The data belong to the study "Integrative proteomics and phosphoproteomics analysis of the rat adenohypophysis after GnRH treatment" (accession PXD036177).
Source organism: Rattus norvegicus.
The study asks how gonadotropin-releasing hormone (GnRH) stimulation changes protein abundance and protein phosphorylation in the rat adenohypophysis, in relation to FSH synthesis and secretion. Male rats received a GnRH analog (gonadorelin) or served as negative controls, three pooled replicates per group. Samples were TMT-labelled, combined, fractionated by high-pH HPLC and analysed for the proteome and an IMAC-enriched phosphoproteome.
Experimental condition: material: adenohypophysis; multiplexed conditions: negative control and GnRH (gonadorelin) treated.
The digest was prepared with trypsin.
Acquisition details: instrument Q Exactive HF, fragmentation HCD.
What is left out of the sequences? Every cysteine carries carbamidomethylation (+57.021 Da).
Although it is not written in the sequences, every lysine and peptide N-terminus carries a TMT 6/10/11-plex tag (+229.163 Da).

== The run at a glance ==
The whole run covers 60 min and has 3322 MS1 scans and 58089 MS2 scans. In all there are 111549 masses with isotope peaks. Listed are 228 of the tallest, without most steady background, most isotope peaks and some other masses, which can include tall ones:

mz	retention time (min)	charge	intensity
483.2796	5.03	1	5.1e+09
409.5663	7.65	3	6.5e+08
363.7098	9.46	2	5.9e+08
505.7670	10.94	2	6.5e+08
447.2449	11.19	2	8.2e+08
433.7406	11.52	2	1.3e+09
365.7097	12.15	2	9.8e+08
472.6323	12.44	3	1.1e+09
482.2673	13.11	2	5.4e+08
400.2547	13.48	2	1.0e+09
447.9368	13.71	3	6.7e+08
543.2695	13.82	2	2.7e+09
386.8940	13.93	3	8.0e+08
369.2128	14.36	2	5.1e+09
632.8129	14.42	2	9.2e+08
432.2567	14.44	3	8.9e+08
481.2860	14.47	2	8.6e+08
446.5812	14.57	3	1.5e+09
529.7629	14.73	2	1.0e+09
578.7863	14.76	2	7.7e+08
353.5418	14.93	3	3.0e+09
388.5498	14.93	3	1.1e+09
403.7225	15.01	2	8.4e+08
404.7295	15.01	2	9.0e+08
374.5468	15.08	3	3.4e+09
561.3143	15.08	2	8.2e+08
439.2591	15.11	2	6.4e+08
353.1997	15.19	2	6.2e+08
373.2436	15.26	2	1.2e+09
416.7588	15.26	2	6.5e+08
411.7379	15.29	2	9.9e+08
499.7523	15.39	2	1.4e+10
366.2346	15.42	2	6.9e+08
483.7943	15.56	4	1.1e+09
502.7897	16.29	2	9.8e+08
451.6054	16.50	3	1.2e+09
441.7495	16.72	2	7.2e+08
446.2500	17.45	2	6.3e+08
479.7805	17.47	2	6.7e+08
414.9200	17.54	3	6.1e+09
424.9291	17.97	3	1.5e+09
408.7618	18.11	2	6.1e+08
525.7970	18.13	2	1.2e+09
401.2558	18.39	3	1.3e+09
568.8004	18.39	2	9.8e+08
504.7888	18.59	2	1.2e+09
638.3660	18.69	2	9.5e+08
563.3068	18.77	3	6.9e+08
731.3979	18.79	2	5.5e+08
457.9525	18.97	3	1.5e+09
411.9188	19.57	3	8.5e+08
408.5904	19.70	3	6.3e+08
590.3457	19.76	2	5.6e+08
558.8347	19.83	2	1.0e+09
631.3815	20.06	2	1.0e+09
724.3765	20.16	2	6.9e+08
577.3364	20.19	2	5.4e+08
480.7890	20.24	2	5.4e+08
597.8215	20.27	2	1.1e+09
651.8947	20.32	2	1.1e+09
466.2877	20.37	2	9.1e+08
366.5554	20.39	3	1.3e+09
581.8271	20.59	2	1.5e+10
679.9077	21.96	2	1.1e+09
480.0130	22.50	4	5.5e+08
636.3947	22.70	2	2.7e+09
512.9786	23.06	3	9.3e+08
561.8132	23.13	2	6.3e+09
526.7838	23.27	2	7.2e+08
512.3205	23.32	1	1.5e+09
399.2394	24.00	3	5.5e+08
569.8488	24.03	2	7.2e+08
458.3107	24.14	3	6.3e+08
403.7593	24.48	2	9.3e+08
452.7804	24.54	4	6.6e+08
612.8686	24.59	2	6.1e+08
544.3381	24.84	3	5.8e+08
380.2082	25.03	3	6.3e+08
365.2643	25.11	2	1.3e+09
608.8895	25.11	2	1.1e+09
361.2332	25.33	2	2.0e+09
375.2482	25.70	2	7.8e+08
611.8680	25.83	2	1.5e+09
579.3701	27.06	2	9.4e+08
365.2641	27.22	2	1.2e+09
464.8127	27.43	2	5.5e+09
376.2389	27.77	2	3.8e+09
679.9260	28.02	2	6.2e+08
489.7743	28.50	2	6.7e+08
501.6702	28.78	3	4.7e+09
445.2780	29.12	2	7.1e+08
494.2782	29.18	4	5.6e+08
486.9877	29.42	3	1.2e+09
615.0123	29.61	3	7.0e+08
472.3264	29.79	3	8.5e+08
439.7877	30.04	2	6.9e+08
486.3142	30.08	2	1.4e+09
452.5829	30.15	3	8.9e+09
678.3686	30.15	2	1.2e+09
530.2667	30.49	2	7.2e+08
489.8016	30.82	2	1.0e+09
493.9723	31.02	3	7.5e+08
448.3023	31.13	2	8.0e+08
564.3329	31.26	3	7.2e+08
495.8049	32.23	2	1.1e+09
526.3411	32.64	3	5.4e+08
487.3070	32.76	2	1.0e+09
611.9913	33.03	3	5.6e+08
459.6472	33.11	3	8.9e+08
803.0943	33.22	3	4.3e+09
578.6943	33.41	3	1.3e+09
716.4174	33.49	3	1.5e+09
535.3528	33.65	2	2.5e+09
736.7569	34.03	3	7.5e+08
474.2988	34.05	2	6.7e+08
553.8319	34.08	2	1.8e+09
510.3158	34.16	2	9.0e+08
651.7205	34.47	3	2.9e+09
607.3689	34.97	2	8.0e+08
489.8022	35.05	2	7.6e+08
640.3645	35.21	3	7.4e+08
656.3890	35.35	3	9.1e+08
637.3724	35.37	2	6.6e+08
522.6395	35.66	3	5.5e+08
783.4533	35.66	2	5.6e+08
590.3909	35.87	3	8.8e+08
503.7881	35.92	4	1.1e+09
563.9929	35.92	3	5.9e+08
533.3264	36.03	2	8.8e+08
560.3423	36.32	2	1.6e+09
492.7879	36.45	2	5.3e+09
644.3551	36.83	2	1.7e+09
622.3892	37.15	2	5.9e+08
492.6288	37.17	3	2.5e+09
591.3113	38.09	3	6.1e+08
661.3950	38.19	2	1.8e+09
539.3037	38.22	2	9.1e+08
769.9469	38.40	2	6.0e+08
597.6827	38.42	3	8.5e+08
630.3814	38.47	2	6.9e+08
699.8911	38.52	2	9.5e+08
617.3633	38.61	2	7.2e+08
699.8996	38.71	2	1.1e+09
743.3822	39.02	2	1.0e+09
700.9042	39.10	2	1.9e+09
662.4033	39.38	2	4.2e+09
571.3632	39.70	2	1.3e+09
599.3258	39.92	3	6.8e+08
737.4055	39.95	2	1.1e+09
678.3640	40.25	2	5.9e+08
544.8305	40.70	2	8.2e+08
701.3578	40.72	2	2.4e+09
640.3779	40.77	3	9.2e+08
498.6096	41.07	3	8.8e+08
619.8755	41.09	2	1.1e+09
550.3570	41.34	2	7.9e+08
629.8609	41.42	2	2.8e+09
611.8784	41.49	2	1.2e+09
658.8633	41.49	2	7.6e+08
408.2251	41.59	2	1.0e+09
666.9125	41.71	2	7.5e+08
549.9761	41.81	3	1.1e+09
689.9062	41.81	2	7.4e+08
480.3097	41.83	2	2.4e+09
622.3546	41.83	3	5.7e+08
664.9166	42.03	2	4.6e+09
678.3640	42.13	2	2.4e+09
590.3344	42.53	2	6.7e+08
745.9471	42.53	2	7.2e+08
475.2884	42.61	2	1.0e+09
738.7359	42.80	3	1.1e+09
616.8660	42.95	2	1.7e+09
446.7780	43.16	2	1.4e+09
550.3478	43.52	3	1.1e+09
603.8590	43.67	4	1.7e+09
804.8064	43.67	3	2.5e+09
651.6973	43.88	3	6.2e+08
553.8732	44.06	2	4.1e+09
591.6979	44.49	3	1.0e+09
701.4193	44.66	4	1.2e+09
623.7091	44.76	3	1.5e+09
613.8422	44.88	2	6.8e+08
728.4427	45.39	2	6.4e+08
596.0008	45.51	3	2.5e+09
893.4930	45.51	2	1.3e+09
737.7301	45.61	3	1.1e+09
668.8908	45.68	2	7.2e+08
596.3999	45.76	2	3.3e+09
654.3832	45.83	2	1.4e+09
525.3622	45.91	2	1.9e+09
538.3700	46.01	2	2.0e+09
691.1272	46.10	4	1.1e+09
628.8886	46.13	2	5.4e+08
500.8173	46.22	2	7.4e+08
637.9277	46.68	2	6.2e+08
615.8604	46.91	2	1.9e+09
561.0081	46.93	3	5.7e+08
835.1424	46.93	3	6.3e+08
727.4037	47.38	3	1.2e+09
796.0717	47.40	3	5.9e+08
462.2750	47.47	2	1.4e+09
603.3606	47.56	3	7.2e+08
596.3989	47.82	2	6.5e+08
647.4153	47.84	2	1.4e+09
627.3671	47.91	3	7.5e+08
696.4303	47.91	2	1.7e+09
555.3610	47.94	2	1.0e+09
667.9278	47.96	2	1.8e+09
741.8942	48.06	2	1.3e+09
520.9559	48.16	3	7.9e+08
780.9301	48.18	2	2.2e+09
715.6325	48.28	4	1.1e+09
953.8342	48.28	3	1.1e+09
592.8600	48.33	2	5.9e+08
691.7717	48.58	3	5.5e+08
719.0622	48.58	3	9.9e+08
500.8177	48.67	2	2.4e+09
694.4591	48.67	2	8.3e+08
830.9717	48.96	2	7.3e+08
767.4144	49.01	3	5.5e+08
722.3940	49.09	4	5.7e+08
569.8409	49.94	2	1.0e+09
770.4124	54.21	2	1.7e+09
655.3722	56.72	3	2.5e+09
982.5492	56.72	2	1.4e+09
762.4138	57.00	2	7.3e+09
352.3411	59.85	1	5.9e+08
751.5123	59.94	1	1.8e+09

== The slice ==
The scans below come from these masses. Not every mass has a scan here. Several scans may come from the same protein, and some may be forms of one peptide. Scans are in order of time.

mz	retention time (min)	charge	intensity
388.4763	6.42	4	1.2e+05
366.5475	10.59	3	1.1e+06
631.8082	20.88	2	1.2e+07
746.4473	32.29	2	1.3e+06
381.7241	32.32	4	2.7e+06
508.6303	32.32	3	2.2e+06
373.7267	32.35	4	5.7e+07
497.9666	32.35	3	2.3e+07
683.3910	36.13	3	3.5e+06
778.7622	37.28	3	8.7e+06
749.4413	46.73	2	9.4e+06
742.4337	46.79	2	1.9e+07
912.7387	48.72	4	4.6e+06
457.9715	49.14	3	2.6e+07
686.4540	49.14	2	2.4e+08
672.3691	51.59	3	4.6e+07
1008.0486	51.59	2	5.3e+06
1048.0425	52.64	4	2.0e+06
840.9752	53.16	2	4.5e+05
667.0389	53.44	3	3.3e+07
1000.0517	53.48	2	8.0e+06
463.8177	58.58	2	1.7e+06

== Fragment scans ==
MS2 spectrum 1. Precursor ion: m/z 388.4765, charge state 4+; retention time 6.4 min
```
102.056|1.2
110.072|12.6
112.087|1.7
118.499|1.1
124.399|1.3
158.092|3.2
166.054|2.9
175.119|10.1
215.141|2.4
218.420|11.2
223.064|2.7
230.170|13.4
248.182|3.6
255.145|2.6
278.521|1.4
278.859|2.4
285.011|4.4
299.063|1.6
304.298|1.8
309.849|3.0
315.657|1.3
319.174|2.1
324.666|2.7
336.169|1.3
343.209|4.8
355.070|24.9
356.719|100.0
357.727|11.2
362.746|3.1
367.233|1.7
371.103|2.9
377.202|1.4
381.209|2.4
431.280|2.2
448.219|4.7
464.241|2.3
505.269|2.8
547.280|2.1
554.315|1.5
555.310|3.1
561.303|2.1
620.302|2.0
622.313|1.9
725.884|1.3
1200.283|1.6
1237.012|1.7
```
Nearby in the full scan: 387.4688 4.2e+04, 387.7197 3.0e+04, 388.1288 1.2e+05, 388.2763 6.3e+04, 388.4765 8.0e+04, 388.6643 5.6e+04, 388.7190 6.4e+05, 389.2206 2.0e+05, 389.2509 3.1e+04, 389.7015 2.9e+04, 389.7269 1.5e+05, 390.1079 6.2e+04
Identified fragments:
- 230.170: cleaved tag
- 110.072: imm. H
- 175.119: y1
- 448.219: y4
- 158.092: y1-NH3
- 362.746: b2 2+
- 431.280: b3 2+
- 561.303: y5
- 319.174: y3
- 112.087: imm. R-NH3
- 367.233: b1
- 102.056: imm. E
Candidates, best first:
  HKHEIESGR: 99%

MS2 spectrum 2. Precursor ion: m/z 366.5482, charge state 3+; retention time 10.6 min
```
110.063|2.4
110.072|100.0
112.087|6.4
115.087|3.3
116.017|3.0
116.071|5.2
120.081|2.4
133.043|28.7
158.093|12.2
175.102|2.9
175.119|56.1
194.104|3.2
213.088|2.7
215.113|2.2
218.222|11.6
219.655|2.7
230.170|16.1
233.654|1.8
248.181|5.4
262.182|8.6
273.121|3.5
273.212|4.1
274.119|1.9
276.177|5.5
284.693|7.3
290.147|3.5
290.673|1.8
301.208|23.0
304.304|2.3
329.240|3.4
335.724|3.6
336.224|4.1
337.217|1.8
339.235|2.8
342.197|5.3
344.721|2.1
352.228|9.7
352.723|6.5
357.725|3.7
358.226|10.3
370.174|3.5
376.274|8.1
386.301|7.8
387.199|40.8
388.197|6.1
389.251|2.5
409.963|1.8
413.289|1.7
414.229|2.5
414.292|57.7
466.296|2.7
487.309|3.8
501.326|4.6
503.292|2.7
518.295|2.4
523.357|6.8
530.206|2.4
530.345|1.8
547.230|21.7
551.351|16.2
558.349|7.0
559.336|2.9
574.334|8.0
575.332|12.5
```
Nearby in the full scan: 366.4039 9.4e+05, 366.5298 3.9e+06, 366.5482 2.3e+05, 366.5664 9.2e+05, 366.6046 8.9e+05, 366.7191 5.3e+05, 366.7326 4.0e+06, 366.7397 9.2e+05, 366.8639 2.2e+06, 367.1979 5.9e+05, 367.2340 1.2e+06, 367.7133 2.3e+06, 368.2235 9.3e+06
Identified fragments: nothing assigned
Candidates, best first: no reliable match

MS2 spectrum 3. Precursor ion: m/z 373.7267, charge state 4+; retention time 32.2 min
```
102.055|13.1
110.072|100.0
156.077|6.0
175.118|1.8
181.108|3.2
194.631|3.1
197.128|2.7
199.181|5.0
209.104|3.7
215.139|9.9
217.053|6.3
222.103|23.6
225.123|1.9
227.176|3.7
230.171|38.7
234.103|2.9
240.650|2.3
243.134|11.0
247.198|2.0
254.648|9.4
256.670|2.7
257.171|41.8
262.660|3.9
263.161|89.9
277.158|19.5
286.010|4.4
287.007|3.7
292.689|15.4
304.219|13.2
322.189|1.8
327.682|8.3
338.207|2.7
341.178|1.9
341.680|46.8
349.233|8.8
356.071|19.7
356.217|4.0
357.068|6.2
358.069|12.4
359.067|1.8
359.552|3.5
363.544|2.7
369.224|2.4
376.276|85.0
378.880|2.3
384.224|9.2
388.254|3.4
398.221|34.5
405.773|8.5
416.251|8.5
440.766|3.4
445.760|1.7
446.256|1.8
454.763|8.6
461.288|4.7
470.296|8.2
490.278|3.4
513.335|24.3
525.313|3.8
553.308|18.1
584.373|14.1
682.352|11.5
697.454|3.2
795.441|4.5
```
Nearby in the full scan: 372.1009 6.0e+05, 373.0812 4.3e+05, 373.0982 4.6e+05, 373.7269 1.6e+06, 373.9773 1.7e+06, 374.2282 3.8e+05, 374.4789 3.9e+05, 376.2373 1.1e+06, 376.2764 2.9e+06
Identified fragments:
- 110.072: imm. H
- 376.276: y1
- 341.680: b3 2+
- 257.171: y2 2+
- 230.171: cleaved tag
- 398.221: b4 2+
- 513.335: y2
- 277.158: b2 2+
- 553.308: b2
- 292.689: y3 2+
- 584.373: y3
- 102.055: imm. E
- 682.352: b3
- 243.134: int EL
- 215.139: int EL-CO
- 349.233: y4 2+
- 454.763: b5 2+
- 405.773: y5 2+
- 416.251: b1
- 470.296: y6 2+
- 199.181: int LL-CO
- 461.288: y6-H2O 2+
- 795.441: b4
- 356.217: int ELL
- 525.313: a2
- 227.176: int LL
- 209.104: int AH
- 359.552: y7 3+
- 490.278: b6 2+
- 388.254: a1
- 181.108: int AH-CO
- 697.454: y4
- 338.207: int ELL-H2O
- 369.224: p-H2O 4+
- 225.123: int EL-H2O
- 322.189: int LAH
- 445.760: b5-H2O 2+
Candidates, best first:
  WHELLAHK: 99%

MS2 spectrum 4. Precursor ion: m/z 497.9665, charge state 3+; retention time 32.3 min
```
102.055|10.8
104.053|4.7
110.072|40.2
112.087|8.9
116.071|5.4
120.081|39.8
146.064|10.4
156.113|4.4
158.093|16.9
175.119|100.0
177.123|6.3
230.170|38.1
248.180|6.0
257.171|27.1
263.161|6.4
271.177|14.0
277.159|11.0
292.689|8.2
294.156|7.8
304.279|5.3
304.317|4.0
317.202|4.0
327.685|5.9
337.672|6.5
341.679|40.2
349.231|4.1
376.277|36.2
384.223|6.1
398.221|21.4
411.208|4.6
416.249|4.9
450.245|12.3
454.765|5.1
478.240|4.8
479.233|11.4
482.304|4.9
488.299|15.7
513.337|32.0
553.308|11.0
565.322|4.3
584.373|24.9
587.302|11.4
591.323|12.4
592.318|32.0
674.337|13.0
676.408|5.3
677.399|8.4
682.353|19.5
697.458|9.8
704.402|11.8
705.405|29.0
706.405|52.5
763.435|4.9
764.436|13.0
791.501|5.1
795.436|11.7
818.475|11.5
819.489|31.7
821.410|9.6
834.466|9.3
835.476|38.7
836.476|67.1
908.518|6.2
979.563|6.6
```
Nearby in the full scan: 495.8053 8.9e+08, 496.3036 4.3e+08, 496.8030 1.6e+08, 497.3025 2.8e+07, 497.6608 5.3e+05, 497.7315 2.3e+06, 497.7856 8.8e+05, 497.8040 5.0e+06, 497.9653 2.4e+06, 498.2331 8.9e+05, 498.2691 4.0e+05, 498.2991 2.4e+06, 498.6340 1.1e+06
The same neutral mass as scan 3, in a different charge state and at about the same time. The peaks in common include that scan's b5 2+, y1, y2, y2 2+, y3, y3 2+, y4 and y4 2+.
Identified fragments:
- 341.679: b3 2+
- 110.072: imm. H
- 230.170: cleaved tag
- 376.277: y1
- 513.337: y2
- 257.171: y2 2+
- 584.373: y3
- 398.221: b4 2+
- 682.353: b3
- 795.436: b4
- 277.159: b2 2+
- 553.308: b2
- 102.055: imm. E
- 697.458: y4
- 292.689: y3 2+
- 979.563: b6
- 908.518: b5
- 454.765: b5 2+
- 416.249: b1
- 349.231: y4 2+
Candidates, best first:
  WHELLAHK: 99%

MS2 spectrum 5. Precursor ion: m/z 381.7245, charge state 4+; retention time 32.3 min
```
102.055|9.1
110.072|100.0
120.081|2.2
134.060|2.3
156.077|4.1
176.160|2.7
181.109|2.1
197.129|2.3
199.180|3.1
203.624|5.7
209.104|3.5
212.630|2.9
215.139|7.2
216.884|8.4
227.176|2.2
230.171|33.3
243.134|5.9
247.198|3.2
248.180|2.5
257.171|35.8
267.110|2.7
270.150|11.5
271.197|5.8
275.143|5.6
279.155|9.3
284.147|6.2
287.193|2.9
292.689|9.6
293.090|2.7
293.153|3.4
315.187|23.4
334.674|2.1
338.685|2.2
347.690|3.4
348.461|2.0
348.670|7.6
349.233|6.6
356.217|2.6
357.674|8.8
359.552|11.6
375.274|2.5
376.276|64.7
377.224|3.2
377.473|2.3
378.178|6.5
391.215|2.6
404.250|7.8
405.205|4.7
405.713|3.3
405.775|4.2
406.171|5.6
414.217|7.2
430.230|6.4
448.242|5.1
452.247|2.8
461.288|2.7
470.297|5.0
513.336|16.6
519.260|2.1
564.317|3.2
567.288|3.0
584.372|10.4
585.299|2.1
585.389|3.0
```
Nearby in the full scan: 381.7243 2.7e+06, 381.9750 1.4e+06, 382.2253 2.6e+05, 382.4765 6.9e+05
Relative to scan 3, this peptide measures about 31.99 Da heavier. The peaks in common include scan 3's y2, y2 2+, y3, y3 2+, y4 2+, y5 2+, y6 2+ and y7 3+. Shifted by that mass, divided by the ion's charge: that scan's b1 to 448.242, b2 to 585.299, b2 2+ to 293.153, b3 2+ to 357.674, b4 2+ to 414.217.
Identified fragments:
- 110.072: imm. H
- 376.276: y1
- 257.171: y2 2+
- 230.171: cleaved tag
- 513.336: y2
- 359.552: y7 3+
- 584.372: y3
- 292.689: y3 2+
- 102.055: imm. E
- 357.674: b3 2+
- 348.670: b3-H2O 2+
- 215.139: int EL-CO
- 414.217: b4 2+
- 349.233: y4 2+
- 284.147: b2-H2O 2+
- 243.134: int EL
- 448.242: b1
- 470.297: y6 2+
- 405.775: y5 2+
- 209.104: int AH
- 293.153: b2 2+
- 377.224: p-H2O 4+
- 199.180: int LL-CO
- 567.288: b2-H2O
- 461.288: y6-H2O 2+
- 267.110: int HE
- 356.217: int ELL
- 377.473: p-H2O 4+ iso1
- 227.176: int LL
- 585.299: b2
- 181.109: int AH-CO
Candidates, best first:
  W(+31.99)HELLAHK: 90%

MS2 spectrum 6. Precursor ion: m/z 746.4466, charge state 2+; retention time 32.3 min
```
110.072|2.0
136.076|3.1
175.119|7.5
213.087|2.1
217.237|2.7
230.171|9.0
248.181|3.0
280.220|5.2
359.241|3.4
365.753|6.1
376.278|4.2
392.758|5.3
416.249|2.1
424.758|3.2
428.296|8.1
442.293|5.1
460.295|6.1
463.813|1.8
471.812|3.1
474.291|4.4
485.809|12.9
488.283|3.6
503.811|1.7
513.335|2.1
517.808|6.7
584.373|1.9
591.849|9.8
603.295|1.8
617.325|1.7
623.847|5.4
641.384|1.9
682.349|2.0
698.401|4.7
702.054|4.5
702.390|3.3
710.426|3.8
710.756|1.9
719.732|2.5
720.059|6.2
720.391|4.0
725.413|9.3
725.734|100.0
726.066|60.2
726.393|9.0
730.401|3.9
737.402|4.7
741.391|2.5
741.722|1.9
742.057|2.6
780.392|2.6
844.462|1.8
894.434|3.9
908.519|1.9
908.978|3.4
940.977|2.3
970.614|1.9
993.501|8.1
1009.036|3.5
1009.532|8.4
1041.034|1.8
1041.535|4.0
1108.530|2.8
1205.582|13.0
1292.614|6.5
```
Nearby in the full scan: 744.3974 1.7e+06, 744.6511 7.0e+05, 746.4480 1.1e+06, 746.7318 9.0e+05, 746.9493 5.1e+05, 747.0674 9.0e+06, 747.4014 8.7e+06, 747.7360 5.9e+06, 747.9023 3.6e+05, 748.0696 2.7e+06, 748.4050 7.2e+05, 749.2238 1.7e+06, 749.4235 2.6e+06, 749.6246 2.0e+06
The same neutral mass as scan 3, at another charge and at about the same time. Recurring here: that scan's b1, b3, y1, y2 and y3.
Identified fragments:
- 230.171: cleaved tag
- 376.278: y1
- 416.249: b1
- 513.335: y2
- 110.072: imm. H
- 682.349: b3
- 584.373: y3
- 908.519: b5
Candidates, best first:
  WHELLAHK: 90%
Another precursor seems to contribute: KM(+15.99)NVSPDVNYEELAR [z=3] - y1 175.119, y3 359.241, y4 488.283, y5 617.325, y6 780.392, y7 894.434, y8 993.501, y9 1108.530, y10 1205.582, y11 1292.614

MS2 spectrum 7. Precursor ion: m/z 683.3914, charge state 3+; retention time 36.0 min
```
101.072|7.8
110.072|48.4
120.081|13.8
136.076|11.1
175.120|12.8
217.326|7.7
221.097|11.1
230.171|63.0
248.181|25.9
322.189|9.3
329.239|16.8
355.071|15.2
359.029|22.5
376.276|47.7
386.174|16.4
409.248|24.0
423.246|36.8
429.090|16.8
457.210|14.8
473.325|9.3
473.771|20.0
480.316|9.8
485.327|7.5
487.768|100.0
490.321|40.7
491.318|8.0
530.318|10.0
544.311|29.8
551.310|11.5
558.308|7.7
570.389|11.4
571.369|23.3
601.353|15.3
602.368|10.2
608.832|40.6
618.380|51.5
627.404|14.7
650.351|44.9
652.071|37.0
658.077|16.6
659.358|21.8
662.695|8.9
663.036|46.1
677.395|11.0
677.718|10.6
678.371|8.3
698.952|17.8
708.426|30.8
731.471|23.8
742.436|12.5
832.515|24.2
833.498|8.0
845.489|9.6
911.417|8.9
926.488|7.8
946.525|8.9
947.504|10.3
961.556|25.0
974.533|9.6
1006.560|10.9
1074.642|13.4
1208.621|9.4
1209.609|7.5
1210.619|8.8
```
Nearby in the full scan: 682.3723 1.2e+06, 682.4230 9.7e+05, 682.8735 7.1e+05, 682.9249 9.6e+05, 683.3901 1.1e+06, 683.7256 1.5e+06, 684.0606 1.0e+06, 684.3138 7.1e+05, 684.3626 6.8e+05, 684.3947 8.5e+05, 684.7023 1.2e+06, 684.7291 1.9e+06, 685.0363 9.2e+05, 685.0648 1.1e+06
Identified fragments:
- 487.768: b6 2+
- 230.171: cleaved tag
- 618.380: y3
- 110.072: imm. H
- 376.276: y1
- 650.351: b9-H2O 2+
- 490.321: y2
- 608.832: b8 2+
- 423.246: b5 2+
- 708.426: b4
- 544.311: b7 2+
- 961.556: y6
- 832.515: y5
- 731.471: y4
- 659.358: b9 2+
- 601.353: y3-NH3
- 1074.642: y7
- 677.395: p-H2O 3+
- 677.718: p-NH3 3+
- 480.316: b2
- 974.533: b6
- 845.489: b5
- 101.072: imm. Q
Candidates, best first:
  LHIDHEIETLQNK: 99%

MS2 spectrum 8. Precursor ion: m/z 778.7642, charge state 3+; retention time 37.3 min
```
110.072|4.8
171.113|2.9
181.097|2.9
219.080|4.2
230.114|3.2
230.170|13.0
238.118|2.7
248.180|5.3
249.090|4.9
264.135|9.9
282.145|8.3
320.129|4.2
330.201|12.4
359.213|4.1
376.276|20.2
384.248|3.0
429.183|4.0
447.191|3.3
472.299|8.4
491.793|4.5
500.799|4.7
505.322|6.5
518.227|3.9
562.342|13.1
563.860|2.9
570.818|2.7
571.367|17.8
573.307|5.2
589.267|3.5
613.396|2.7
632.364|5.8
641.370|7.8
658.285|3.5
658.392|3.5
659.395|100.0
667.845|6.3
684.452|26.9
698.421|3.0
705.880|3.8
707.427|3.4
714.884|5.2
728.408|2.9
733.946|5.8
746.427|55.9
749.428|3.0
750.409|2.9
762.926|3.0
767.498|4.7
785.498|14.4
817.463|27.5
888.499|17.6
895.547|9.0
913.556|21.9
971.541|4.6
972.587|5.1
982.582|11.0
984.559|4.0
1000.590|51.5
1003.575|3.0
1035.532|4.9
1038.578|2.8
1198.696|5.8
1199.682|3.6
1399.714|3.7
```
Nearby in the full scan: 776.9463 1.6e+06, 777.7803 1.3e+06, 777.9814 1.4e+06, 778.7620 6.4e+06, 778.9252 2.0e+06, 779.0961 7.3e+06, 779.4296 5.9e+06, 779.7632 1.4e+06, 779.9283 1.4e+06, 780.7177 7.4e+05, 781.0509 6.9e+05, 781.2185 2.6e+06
Identified fragments:
- 659.395: y4
- 746.427: y5
- 1000.590: b7
- 817.463: y6
- 684.452: b4
- 913.556: b6
- 376.276: y1
- 571.367: b3
- 888.499: y7
- 785.498: b5
- 562.342: y3
- 230.170: cleaved tag
- 330.201: y4 2+
- 982.582: b7-H2O
- 895.547: b6-H2O
- 472.299: b2
- 505.322: y2
- 667.845: y11 2+
- 1198.696: b9
- 249.090: int TM(+15.99)
- 1035.532: y8
- 767.498: b5-H2O
- 971.541: y8-CH4SO
- 320.129: int TM(+15.99)A
- 219.080: int M(+15.99)A
- 359.213: b1
- 518.227: int PTTM(+15.99)A
- 589.267: int PTTM(+15.99)AA
- 447.191: int PTTM(+15.99)
- 230.114: int TQ
- 728.408: y5-H2O
Candidates, best first:
  EIVLTQSPTTM(+15.99)AASPGEK: 99%

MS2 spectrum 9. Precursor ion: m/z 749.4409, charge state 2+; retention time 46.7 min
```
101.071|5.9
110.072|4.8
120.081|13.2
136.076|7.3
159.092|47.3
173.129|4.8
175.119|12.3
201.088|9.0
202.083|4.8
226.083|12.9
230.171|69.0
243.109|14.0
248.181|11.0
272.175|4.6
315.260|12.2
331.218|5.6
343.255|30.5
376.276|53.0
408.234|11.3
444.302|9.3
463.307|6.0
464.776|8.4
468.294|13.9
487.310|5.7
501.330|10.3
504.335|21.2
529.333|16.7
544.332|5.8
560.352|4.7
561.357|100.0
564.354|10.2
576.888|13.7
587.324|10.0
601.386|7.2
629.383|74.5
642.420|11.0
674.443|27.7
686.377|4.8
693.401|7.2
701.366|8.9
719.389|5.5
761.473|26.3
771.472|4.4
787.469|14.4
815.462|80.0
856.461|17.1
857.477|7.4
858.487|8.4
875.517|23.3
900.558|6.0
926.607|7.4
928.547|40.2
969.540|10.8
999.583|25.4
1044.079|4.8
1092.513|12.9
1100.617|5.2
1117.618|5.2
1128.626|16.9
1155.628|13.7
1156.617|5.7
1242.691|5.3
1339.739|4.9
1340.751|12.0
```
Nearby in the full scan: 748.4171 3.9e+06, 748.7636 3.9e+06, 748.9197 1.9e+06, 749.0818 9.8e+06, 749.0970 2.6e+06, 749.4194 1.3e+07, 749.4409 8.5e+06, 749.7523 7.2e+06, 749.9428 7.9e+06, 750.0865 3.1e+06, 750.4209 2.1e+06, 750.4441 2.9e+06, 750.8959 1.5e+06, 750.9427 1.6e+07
Identified fragments:
- 230.171: cleaved tag
- 376.276: y1
- 159.092: imm. W
- 343.255: b1
- 856.461: y5
- 529.333: b2
- 787.469: b4-H2O
- 1155.628: y7
- 315.260: a1
- 642.420: b3
- 969.540: y6
- 564.354: y3
- 136.076: imm. Y
- 693.401: y4
- 463.307: y2
Candidates, best first:
  LWIYETSK: 99%
Another precursor seems to contribute: TLGQWIAENQNSLGQK [z=3] - b2 444.302, y2 504.335, y3 561.357, b4 629.383, y4 674.443, y5 761.473, b5 815.462, y6 875.517, b6 928.547, b7 999.583, y8 1117.618, b8 1128.626

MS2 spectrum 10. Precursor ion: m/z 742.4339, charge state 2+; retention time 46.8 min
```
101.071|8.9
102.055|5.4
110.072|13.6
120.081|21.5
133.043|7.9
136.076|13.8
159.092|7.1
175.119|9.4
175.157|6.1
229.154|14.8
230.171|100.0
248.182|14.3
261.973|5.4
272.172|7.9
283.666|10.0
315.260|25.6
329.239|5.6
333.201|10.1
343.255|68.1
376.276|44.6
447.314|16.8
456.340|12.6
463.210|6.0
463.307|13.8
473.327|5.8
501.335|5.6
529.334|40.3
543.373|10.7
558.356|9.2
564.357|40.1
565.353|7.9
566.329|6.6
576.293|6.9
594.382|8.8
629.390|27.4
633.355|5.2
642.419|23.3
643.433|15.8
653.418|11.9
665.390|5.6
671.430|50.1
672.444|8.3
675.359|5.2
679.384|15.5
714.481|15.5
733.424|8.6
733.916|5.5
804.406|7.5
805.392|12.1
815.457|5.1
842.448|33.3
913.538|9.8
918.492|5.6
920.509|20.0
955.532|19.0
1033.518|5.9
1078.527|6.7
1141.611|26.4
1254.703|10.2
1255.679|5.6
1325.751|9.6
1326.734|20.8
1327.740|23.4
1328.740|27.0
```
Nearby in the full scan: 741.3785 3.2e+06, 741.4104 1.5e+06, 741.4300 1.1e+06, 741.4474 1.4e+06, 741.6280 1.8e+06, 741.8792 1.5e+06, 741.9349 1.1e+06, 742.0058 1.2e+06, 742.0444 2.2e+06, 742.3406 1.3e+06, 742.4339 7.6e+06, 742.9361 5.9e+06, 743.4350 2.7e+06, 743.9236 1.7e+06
Identified fragments:
- 230.171: cleaved tag
- 343.255: b1
- 376.276: y1
- 529.334: b2
- 564.357: y3
- 842.448: y5
- 1141.611: y7
- 315.260: a1
- 642.419: b3
- 920.509: b5
- 955.532: y6
- 679.384: y4
- 136.076: imm. Y
- 463.307: y2
- 733.424: p-H2O 2+
- 159.092: imm. W
- 501.335: a2
- 733.916: p-NH3 2+
Candidates, best first:
  LWIYDTSK: 99%

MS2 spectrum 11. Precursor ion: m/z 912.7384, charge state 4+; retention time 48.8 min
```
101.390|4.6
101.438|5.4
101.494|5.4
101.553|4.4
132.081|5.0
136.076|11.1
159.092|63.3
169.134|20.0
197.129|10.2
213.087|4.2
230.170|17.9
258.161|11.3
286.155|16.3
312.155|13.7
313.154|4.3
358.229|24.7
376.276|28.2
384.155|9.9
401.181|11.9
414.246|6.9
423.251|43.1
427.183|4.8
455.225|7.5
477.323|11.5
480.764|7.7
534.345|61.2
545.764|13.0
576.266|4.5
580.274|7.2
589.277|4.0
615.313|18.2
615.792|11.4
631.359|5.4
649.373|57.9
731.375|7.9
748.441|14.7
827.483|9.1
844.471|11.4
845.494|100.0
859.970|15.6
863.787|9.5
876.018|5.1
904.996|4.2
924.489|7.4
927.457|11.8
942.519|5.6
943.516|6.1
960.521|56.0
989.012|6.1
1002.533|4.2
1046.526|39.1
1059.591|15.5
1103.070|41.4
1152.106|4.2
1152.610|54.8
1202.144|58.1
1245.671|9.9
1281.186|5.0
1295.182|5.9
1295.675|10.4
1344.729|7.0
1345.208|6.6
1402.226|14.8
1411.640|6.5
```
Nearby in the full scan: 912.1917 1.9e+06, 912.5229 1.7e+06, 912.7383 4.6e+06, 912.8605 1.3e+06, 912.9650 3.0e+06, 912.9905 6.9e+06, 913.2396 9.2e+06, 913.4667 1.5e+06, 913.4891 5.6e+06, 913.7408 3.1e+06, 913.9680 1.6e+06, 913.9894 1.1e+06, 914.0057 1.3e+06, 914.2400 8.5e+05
Identified fragments:
- 845.494: y6
- 159.092: imm. W
- 534.345: y3
- 1202.144: b17 2+
- 649.373: y4
- 960.521: y7
- 1152.610: b16 2+
- 423.251: y6 2+
- 1103.070: b15 2+
- 1046.526: b14 2+
- 376.276: y1
- 358.229: b1
- 169.134: int PV-CO
- 615.313: b3
- 230.170: cleaved tag
- 286.155: int VW
- 859.970: b11 2+
- 1059.591: y8
- 1402.226: b20 2+
- 748.441: y5
- 312.155: int VDP
- 401.181: int WVD
- 927.457: b6
- 477.323: y2
- 258.161: int VW-CO
- 136.076: imm. Y
- 1295.675: b18 2+ iso1
- 197.129: int PV
- 1245.671: y9
- 827.483: y6-H2O
- 731.375: int KEED
- 480.764: y7 2+
- 924.489: b12 2+
- 1344.729: y10
- 414.246: y6-H2O 2+
- 943.516: y7-H2O iso1
- 989.012: b13 2+
- 1295.182: b18 2+
- 942.519: y7-H2O
- 631.359: y4-H2O
- 427.183: int DPVD
- 213.087: int DP
Candidates, best first:
  QPCPSQYSAIKEEDLVVWVDPVDGTK: 99%

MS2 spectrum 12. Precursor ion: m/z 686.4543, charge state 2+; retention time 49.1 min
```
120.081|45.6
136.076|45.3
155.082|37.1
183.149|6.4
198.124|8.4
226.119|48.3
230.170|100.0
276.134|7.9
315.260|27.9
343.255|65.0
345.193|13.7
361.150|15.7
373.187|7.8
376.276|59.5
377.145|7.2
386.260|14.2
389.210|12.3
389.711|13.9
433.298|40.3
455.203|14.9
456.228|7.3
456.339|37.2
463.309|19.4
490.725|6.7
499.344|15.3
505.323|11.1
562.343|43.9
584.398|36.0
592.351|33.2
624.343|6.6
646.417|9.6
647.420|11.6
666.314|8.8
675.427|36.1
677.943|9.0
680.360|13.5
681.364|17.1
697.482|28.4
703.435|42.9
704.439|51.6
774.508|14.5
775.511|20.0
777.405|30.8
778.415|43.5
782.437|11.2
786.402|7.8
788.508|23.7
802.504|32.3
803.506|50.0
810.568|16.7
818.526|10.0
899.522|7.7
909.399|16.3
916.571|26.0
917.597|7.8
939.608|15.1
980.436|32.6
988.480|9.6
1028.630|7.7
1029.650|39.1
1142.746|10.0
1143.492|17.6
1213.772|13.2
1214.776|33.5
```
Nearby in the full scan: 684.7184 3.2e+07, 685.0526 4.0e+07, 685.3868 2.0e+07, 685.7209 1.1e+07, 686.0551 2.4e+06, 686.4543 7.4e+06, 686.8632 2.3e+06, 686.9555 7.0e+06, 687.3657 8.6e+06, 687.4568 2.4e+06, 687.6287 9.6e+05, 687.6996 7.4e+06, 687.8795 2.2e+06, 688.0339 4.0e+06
Identified fragments:
- 230.170: cleaved tag
- 343.255: b1
- 376.276: y1
- 562.343: y3
- 433.298: y2
- 1029.650: y7
- 456.339: b2
- 675.427: y4
- 584.398: b3
- 697.482: b4
- 315.260: a1
- 916.571: y6
- 788.508: y5
- 810.568: b5
- 939.608: b6
- 677.943: p-NH3 2+
Candidates, best first:
  IIQLIEGK: 99%
Another precursor seems to contribute: CEFQDAYVLLSEK [z=3] - y3 592.351, b3 666.314, b5 909.399, b6 980.436, b7 1143.492

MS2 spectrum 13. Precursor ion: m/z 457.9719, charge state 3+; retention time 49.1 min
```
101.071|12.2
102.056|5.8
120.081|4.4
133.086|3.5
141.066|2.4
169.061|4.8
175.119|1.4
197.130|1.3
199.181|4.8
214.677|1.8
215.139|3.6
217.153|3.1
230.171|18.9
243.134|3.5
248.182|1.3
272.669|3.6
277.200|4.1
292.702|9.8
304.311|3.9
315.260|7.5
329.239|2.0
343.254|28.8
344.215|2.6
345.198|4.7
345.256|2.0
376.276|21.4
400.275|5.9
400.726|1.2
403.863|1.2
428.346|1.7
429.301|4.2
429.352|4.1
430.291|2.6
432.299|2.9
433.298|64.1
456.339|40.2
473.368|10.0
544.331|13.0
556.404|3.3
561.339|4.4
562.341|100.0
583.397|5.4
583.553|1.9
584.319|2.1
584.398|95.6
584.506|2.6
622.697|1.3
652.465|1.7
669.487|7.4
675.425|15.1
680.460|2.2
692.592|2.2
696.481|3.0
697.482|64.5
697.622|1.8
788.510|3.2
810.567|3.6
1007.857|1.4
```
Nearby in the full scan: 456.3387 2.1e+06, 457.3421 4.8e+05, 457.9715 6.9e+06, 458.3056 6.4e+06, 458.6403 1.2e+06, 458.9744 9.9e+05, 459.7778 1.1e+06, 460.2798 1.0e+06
The same neutral mass as scan 12, at another charge and at about the same time. Recurring here: that scan's b3, b4, b5, y1, y2, y3, y4 and y5.
Identified fragments:
- 562.341: y3
- 584.398: b3
- 697.482: b4
- 433.298: y2
- 456.339: b2
- 343.254: b1
- 376.276: y1
- 230.171: cleaved tag
- 675.425: y4
- 544.331: y3-H2O
- 101.071: imm. Q
- 315.260: a1
- 669.487: a4
- 102.056: imm. E
- 272.669: y3-H2O 2+
- 810.567: b5
- 215.139: int IE-CO
- 243.134: int IE
- 556.404: a3
- 788.510: y5
- 217.153: y2 2+
- 680.460: b4-NH3
- 428.346: a2
Candidates, best first:
  IIQLIEGK: 99%

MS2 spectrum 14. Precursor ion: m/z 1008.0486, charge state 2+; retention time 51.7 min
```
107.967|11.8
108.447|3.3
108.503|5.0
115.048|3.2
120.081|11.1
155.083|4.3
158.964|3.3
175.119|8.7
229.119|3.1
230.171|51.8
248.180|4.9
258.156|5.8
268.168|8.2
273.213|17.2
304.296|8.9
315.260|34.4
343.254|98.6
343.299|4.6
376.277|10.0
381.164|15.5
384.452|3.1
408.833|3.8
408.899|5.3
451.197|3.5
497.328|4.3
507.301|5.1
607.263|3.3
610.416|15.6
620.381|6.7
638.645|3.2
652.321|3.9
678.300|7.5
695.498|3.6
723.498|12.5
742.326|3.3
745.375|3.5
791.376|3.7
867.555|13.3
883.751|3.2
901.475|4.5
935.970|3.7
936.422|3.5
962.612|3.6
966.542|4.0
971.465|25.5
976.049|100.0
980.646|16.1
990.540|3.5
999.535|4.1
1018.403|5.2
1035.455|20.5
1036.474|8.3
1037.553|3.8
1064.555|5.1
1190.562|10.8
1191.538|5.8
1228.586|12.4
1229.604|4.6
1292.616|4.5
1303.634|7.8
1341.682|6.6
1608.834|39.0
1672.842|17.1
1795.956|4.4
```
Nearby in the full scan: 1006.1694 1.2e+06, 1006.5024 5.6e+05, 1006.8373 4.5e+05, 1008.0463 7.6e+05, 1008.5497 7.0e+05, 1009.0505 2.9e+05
Identified fragments:
- 976.049: p-CH4SO 2+
- 343.254: b1
- 230.171: cleaved tag
- 1608.834: y16-CH4SO
- 315.260: a1
- 971.465: y9-CH4SO
- 1035.455: y9
- 1672.842: y16
- 980.646: b8
- 610.416: b4
- 867.555: b7
- 723.498: b5
- 120.081: imm. F
- 175.119: y1
- 268.168: int PGL
- 1341.682: y13-CH4SO
- 258.156: y2-CH4SO
- 1292.616: y12
- 497.328: b3
- 999.535: p-NH3 2+
- 695.498: a5
- 962.612: b8-H2O
- 451.197: y3
Candidates, best first:
  LPGLIGSIPGPFGEEM(+15.99)R: 99%

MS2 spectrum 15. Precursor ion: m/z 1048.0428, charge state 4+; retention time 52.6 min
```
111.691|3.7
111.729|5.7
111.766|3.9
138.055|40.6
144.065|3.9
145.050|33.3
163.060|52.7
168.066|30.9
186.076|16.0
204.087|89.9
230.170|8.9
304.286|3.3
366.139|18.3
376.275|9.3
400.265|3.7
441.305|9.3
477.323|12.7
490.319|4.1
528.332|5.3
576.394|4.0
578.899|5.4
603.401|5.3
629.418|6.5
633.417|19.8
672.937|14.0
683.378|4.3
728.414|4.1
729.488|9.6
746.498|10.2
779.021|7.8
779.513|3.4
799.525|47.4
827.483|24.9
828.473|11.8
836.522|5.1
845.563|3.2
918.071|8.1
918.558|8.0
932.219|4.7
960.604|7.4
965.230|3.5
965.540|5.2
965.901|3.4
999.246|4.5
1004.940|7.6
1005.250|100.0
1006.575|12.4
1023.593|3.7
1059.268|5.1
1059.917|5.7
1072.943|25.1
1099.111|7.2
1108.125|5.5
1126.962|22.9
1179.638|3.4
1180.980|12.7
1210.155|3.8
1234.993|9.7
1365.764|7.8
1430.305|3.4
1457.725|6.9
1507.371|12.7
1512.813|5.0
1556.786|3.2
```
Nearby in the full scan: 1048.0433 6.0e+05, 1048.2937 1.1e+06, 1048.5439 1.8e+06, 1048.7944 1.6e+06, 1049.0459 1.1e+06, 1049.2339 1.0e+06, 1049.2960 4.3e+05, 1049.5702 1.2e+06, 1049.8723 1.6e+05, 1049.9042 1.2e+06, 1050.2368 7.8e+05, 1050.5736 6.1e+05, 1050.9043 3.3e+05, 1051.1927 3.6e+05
Identified fragments:
- 1005.250: Y1 3+
- 204.087: ox HexNAc
- 799.525: y5
- 138.055: ox HexNAc fragment
- 168.066: ox HexNAc-2H2O
- 1072.943: Y2 3+
- 1126.962: Y3 3+
- 366.139: ox HexHexNAc
- 186.076: ox HexNAc-H2O
- 672.937: y8 2+
- 1507.371: Y1 2+
- 1180.980: Y4 3+
- 1006.575: b14 2+
- 1234.993: Y5 3+
- 729.488: y9 2+
- 376.275: y1
- 230.170: cleaved tag
- 918.071: y12 2+
- 779.021: y10 2+
- 629.418: y7 2+
- 578.899: y6 2+
- 603.401: y3
- 836.522: y11 2+
- 490.319: y2
- 144.065: ox HexNAc fragment
- 400.265: y5 2+
Candidates, best first:
  N(+1378.48)LSFATIYDVLSTKPVLNK: 90%

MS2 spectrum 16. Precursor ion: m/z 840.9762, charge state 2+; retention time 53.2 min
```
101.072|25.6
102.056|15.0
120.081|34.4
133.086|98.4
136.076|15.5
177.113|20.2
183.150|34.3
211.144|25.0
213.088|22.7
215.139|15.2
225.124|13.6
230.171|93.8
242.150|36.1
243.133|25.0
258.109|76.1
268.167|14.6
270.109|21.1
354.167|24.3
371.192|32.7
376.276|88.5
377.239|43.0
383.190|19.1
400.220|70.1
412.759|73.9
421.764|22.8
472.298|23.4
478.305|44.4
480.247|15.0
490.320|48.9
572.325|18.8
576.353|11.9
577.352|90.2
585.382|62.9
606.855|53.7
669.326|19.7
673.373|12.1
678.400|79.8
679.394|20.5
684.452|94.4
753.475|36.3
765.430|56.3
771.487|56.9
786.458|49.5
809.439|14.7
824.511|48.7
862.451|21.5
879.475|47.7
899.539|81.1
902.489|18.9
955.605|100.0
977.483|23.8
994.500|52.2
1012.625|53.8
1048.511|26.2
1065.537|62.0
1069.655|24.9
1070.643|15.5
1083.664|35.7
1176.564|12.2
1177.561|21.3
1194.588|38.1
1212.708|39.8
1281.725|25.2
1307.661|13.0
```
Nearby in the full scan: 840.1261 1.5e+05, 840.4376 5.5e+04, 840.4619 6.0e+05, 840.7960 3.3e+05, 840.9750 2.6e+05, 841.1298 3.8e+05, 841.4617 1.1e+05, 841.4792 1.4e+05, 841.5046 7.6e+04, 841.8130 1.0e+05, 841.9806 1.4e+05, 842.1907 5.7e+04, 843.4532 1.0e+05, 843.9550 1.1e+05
Identified fragments:
- 230.171: cleaved tag
- 899.539: b6
- 400.220: y4
- 1012.625: b7
- 786.458: b5
- 1281.725: b10
- 1069.655: b8
- 669.326: y7
- 383.190: y4-NH3
- 572.325: b3
- 673.373: b4
Candidates, best first:
  LNDTLLLGPDPLGN: 80%

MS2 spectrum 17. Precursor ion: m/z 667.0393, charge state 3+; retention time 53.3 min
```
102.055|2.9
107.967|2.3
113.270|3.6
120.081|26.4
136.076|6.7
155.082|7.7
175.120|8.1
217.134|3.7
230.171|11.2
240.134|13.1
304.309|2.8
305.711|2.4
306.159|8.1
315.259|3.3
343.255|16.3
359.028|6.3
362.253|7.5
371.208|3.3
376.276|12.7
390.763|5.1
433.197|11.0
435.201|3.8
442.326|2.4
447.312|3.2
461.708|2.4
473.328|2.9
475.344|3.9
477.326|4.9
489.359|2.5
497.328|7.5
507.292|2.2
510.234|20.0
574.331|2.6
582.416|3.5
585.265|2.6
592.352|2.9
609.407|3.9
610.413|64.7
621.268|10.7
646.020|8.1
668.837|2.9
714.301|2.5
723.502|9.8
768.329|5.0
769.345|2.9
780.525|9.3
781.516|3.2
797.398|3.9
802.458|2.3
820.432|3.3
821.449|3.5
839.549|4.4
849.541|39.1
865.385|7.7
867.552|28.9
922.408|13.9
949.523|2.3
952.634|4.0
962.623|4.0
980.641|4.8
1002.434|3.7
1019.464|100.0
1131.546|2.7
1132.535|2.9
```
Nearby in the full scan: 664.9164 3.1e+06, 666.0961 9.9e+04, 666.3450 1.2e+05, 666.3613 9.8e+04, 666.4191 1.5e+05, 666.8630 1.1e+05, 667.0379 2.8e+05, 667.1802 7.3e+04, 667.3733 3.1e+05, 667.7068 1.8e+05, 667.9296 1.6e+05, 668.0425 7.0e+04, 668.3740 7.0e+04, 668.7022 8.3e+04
Relative to scan 14, the neutral mass is about 15.99 Da lighter. Shared peaks include that scan's b1, b3, b4, b5, b7, b8 and y1. Shifted by that mass: scan 14's y3 to 435.201, y9 to 1019.464.
Identified fragments:
- 1019.464: y9
- 610.413: b4
- 849.541: b7-H2O
- 867.552: b7
- 120.081: imm. F
- 510.234: y9 2+
- 343.255: b1
- 922.408: y8
- 230.171: cleaved tag
- 433.197: y7 2+
- 621.268: y5
- 723.502: b5
- 780.525: b6
- 306.159: y2
- 175.120: y1
- 155.082: int PG
- 865.385: y7
- 497.328: b3
- 768.329: y6
- 980.641: b8
- 952.634: a8
- 962.623: b8-H2O
- 435.201: y3
- 1002.434: y9-NH3
- 582.416: a4
- 315.259: a1
- 102.055: imm. E
- 1132.535: y10
- 585.265: int PGPFGE
- 461.708: y8 2+
Candidates, best first:
  LPGLIGSIPGPFGEEMR: 99%

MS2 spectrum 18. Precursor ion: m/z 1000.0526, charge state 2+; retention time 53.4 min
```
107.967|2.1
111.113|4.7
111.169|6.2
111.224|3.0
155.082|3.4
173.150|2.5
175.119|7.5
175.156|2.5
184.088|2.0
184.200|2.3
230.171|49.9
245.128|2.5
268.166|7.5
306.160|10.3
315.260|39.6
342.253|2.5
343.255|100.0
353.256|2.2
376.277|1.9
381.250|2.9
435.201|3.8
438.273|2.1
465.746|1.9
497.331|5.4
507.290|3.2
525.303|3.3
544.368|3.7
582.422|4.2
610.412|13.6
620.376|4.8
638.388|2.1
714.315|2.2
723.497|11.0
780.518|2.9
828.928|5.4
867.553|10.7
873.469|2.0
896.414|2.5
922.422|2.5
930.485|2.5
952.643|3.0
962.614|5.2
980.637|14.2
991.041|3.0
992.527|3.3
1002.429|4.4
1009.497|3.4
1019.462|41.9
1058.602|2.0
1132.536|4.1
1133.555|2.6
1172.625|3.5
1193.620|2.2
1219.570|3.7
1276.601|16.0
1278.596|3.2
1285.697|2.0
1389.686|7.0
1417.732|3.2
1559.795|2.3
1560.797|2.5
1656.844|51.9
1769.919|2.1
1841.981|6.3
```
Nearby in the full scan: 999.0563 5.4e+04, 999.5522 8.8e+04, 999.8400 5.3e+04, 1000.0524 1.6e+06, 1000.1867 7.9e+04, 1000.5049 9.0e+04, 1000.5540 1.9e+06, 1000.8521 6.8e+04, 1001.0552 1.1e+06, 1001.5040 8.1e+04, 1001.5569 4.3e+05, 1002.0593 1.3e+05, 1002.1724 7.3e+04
Same neutral mass as scan 17, at another charge and at about the same time. The peaks in common include scan 17's b5, b6, b7, b8, y1, y2, y3 and y9.
Identified fragments:
- 343.255: b1
- 1656.844: y16
- 230.171: cleaved tag
- 1019.462: y9
- 315.260: a1
- 1276.601: y12
- 980.637: b8
- 610.412: b4
- 723.497: b5
- 867.553: b7
- 306.160: y2
- 175.119: y1
- 268.166: int PGL
- 1389.686: y13
- 828.928: y16 2+
- 497.331: b3
- 1002.429: y9-NH3
- 582.422: a4
- 435.201: y3
- 1219.570: y11
- 155.082: int PG
- 525.303: int PGLIGS
- 991.041: p-H2O 2+
- 952.643: a8
- 381.250: int PGLI
- 780.518: b6
- 245.128: int PF
- 1560.797: y15 iso1
- 1559.795: y15
- 438.273: int PGLIG
Candidates, best first:
  LPGLIGSIPGPFGEEMR: 99%

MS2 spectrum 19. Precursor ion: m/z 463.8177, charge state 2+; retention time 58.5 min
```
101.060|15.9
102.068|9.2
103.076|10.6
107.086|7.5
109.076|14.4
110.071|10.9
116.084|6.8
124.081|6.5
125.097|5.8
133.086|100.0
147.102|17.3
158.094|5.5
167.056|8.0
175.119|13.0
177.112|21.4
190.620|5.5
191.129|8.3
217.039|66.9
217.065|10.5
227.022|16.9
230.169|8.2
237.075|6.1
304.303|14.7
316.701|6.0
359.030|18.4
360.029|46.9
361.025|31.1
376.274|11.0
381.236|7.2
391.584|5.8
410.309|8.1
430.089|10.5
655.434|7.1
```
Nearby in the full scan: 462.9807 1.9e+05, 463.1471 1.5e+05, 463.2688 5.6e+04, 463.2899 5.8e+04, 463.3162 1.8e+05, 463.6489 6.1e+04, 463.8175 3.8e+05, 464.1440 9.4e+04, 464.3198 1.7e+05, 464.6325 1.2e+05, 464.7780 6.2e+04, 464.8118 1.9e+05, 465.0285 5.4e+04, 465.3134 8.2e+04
Identified fragments: nothing assigned
Candidates, best first: no reliable match

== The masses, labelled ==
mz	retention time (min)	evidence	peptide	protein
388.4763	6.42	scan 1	HKHEIESGR	Gtpbp1
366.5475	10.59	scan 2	unknown	-
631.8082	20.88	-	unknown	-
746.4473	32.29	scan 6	WHELLAHK	Asah1
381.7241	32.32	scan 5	W(+31.99)HELLAHK	Asah1
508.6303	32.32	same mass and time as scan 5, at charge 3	W(+31.99)HELLAHK	Asah1
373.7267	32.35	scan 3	WHELLAHK	Asah1
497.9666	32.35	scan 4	WHELLAHK	Asah1
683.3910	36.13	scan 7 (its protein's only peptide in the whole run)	LHIDHEIETLQNK	Sulf2 (rests on one peptide)
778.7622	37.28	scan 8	EIVLTQSPTTM(+15.99)AASPGEK	Ig-like domain-containing protein (A0ABK0M0K5)
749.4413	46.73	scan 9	LWIYETSK	a variant or close relative of Ig-like domain-containing protein (A0ABK0M0K5)
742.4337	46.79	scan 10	LWIYDTSK	Ig-like domain-containing protein (A0ABK0M0K5)
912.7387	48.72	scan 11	QPCPSQYSAIKEEDLVVWVDPVDGTK	Bpnt1
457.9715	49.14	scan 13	IIQLIEGK	Bpnt1
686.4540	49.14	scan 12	IIQLIEGK	Bpnt1
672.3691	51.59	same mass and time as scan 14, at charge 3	LPGLIGSIPGPFGEEM(+15.99)R	Asah1
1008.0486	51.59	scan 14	LPGLIGSIPGPFGEEM(+15.99)R	Asah1
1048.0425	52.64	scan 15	N(+1378.48)LSFATIYDVLSTKPVLNK	Asah1
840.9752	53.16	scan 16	LNDTLLLGPDPLGN (uncertain)	Gtpbp1, if the peptide is right
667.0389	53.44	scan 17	LPGLIGSIPGPFGEEMR	Asah1
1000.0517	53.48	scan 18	LPGLIGSIPGPFGEEMR	Asah1
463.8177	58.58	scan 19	unknown	-

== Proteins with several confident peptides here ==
- Scans 3, 4, 5, 6, 14, 15, 17 and 18: 3 peptides of Acid ceramidase (Asah1, Q6P7S1). These scans cover residues 61-68, 100-116 and 347-365 of its 394 residues.
- Scans 8, 9 and 10: 3 peptides of Ig-like domain-containing protein (A0ABK0M0K5) or of its close relatives.
- Scans 11, 12 and 13: 2 peptides of 3'(2'),5'-bisphosphate nucleotidase 1 (Bpnt1, Q9Z1N4). These scans cover residues 98-123 and 225-232 of its 308 residues.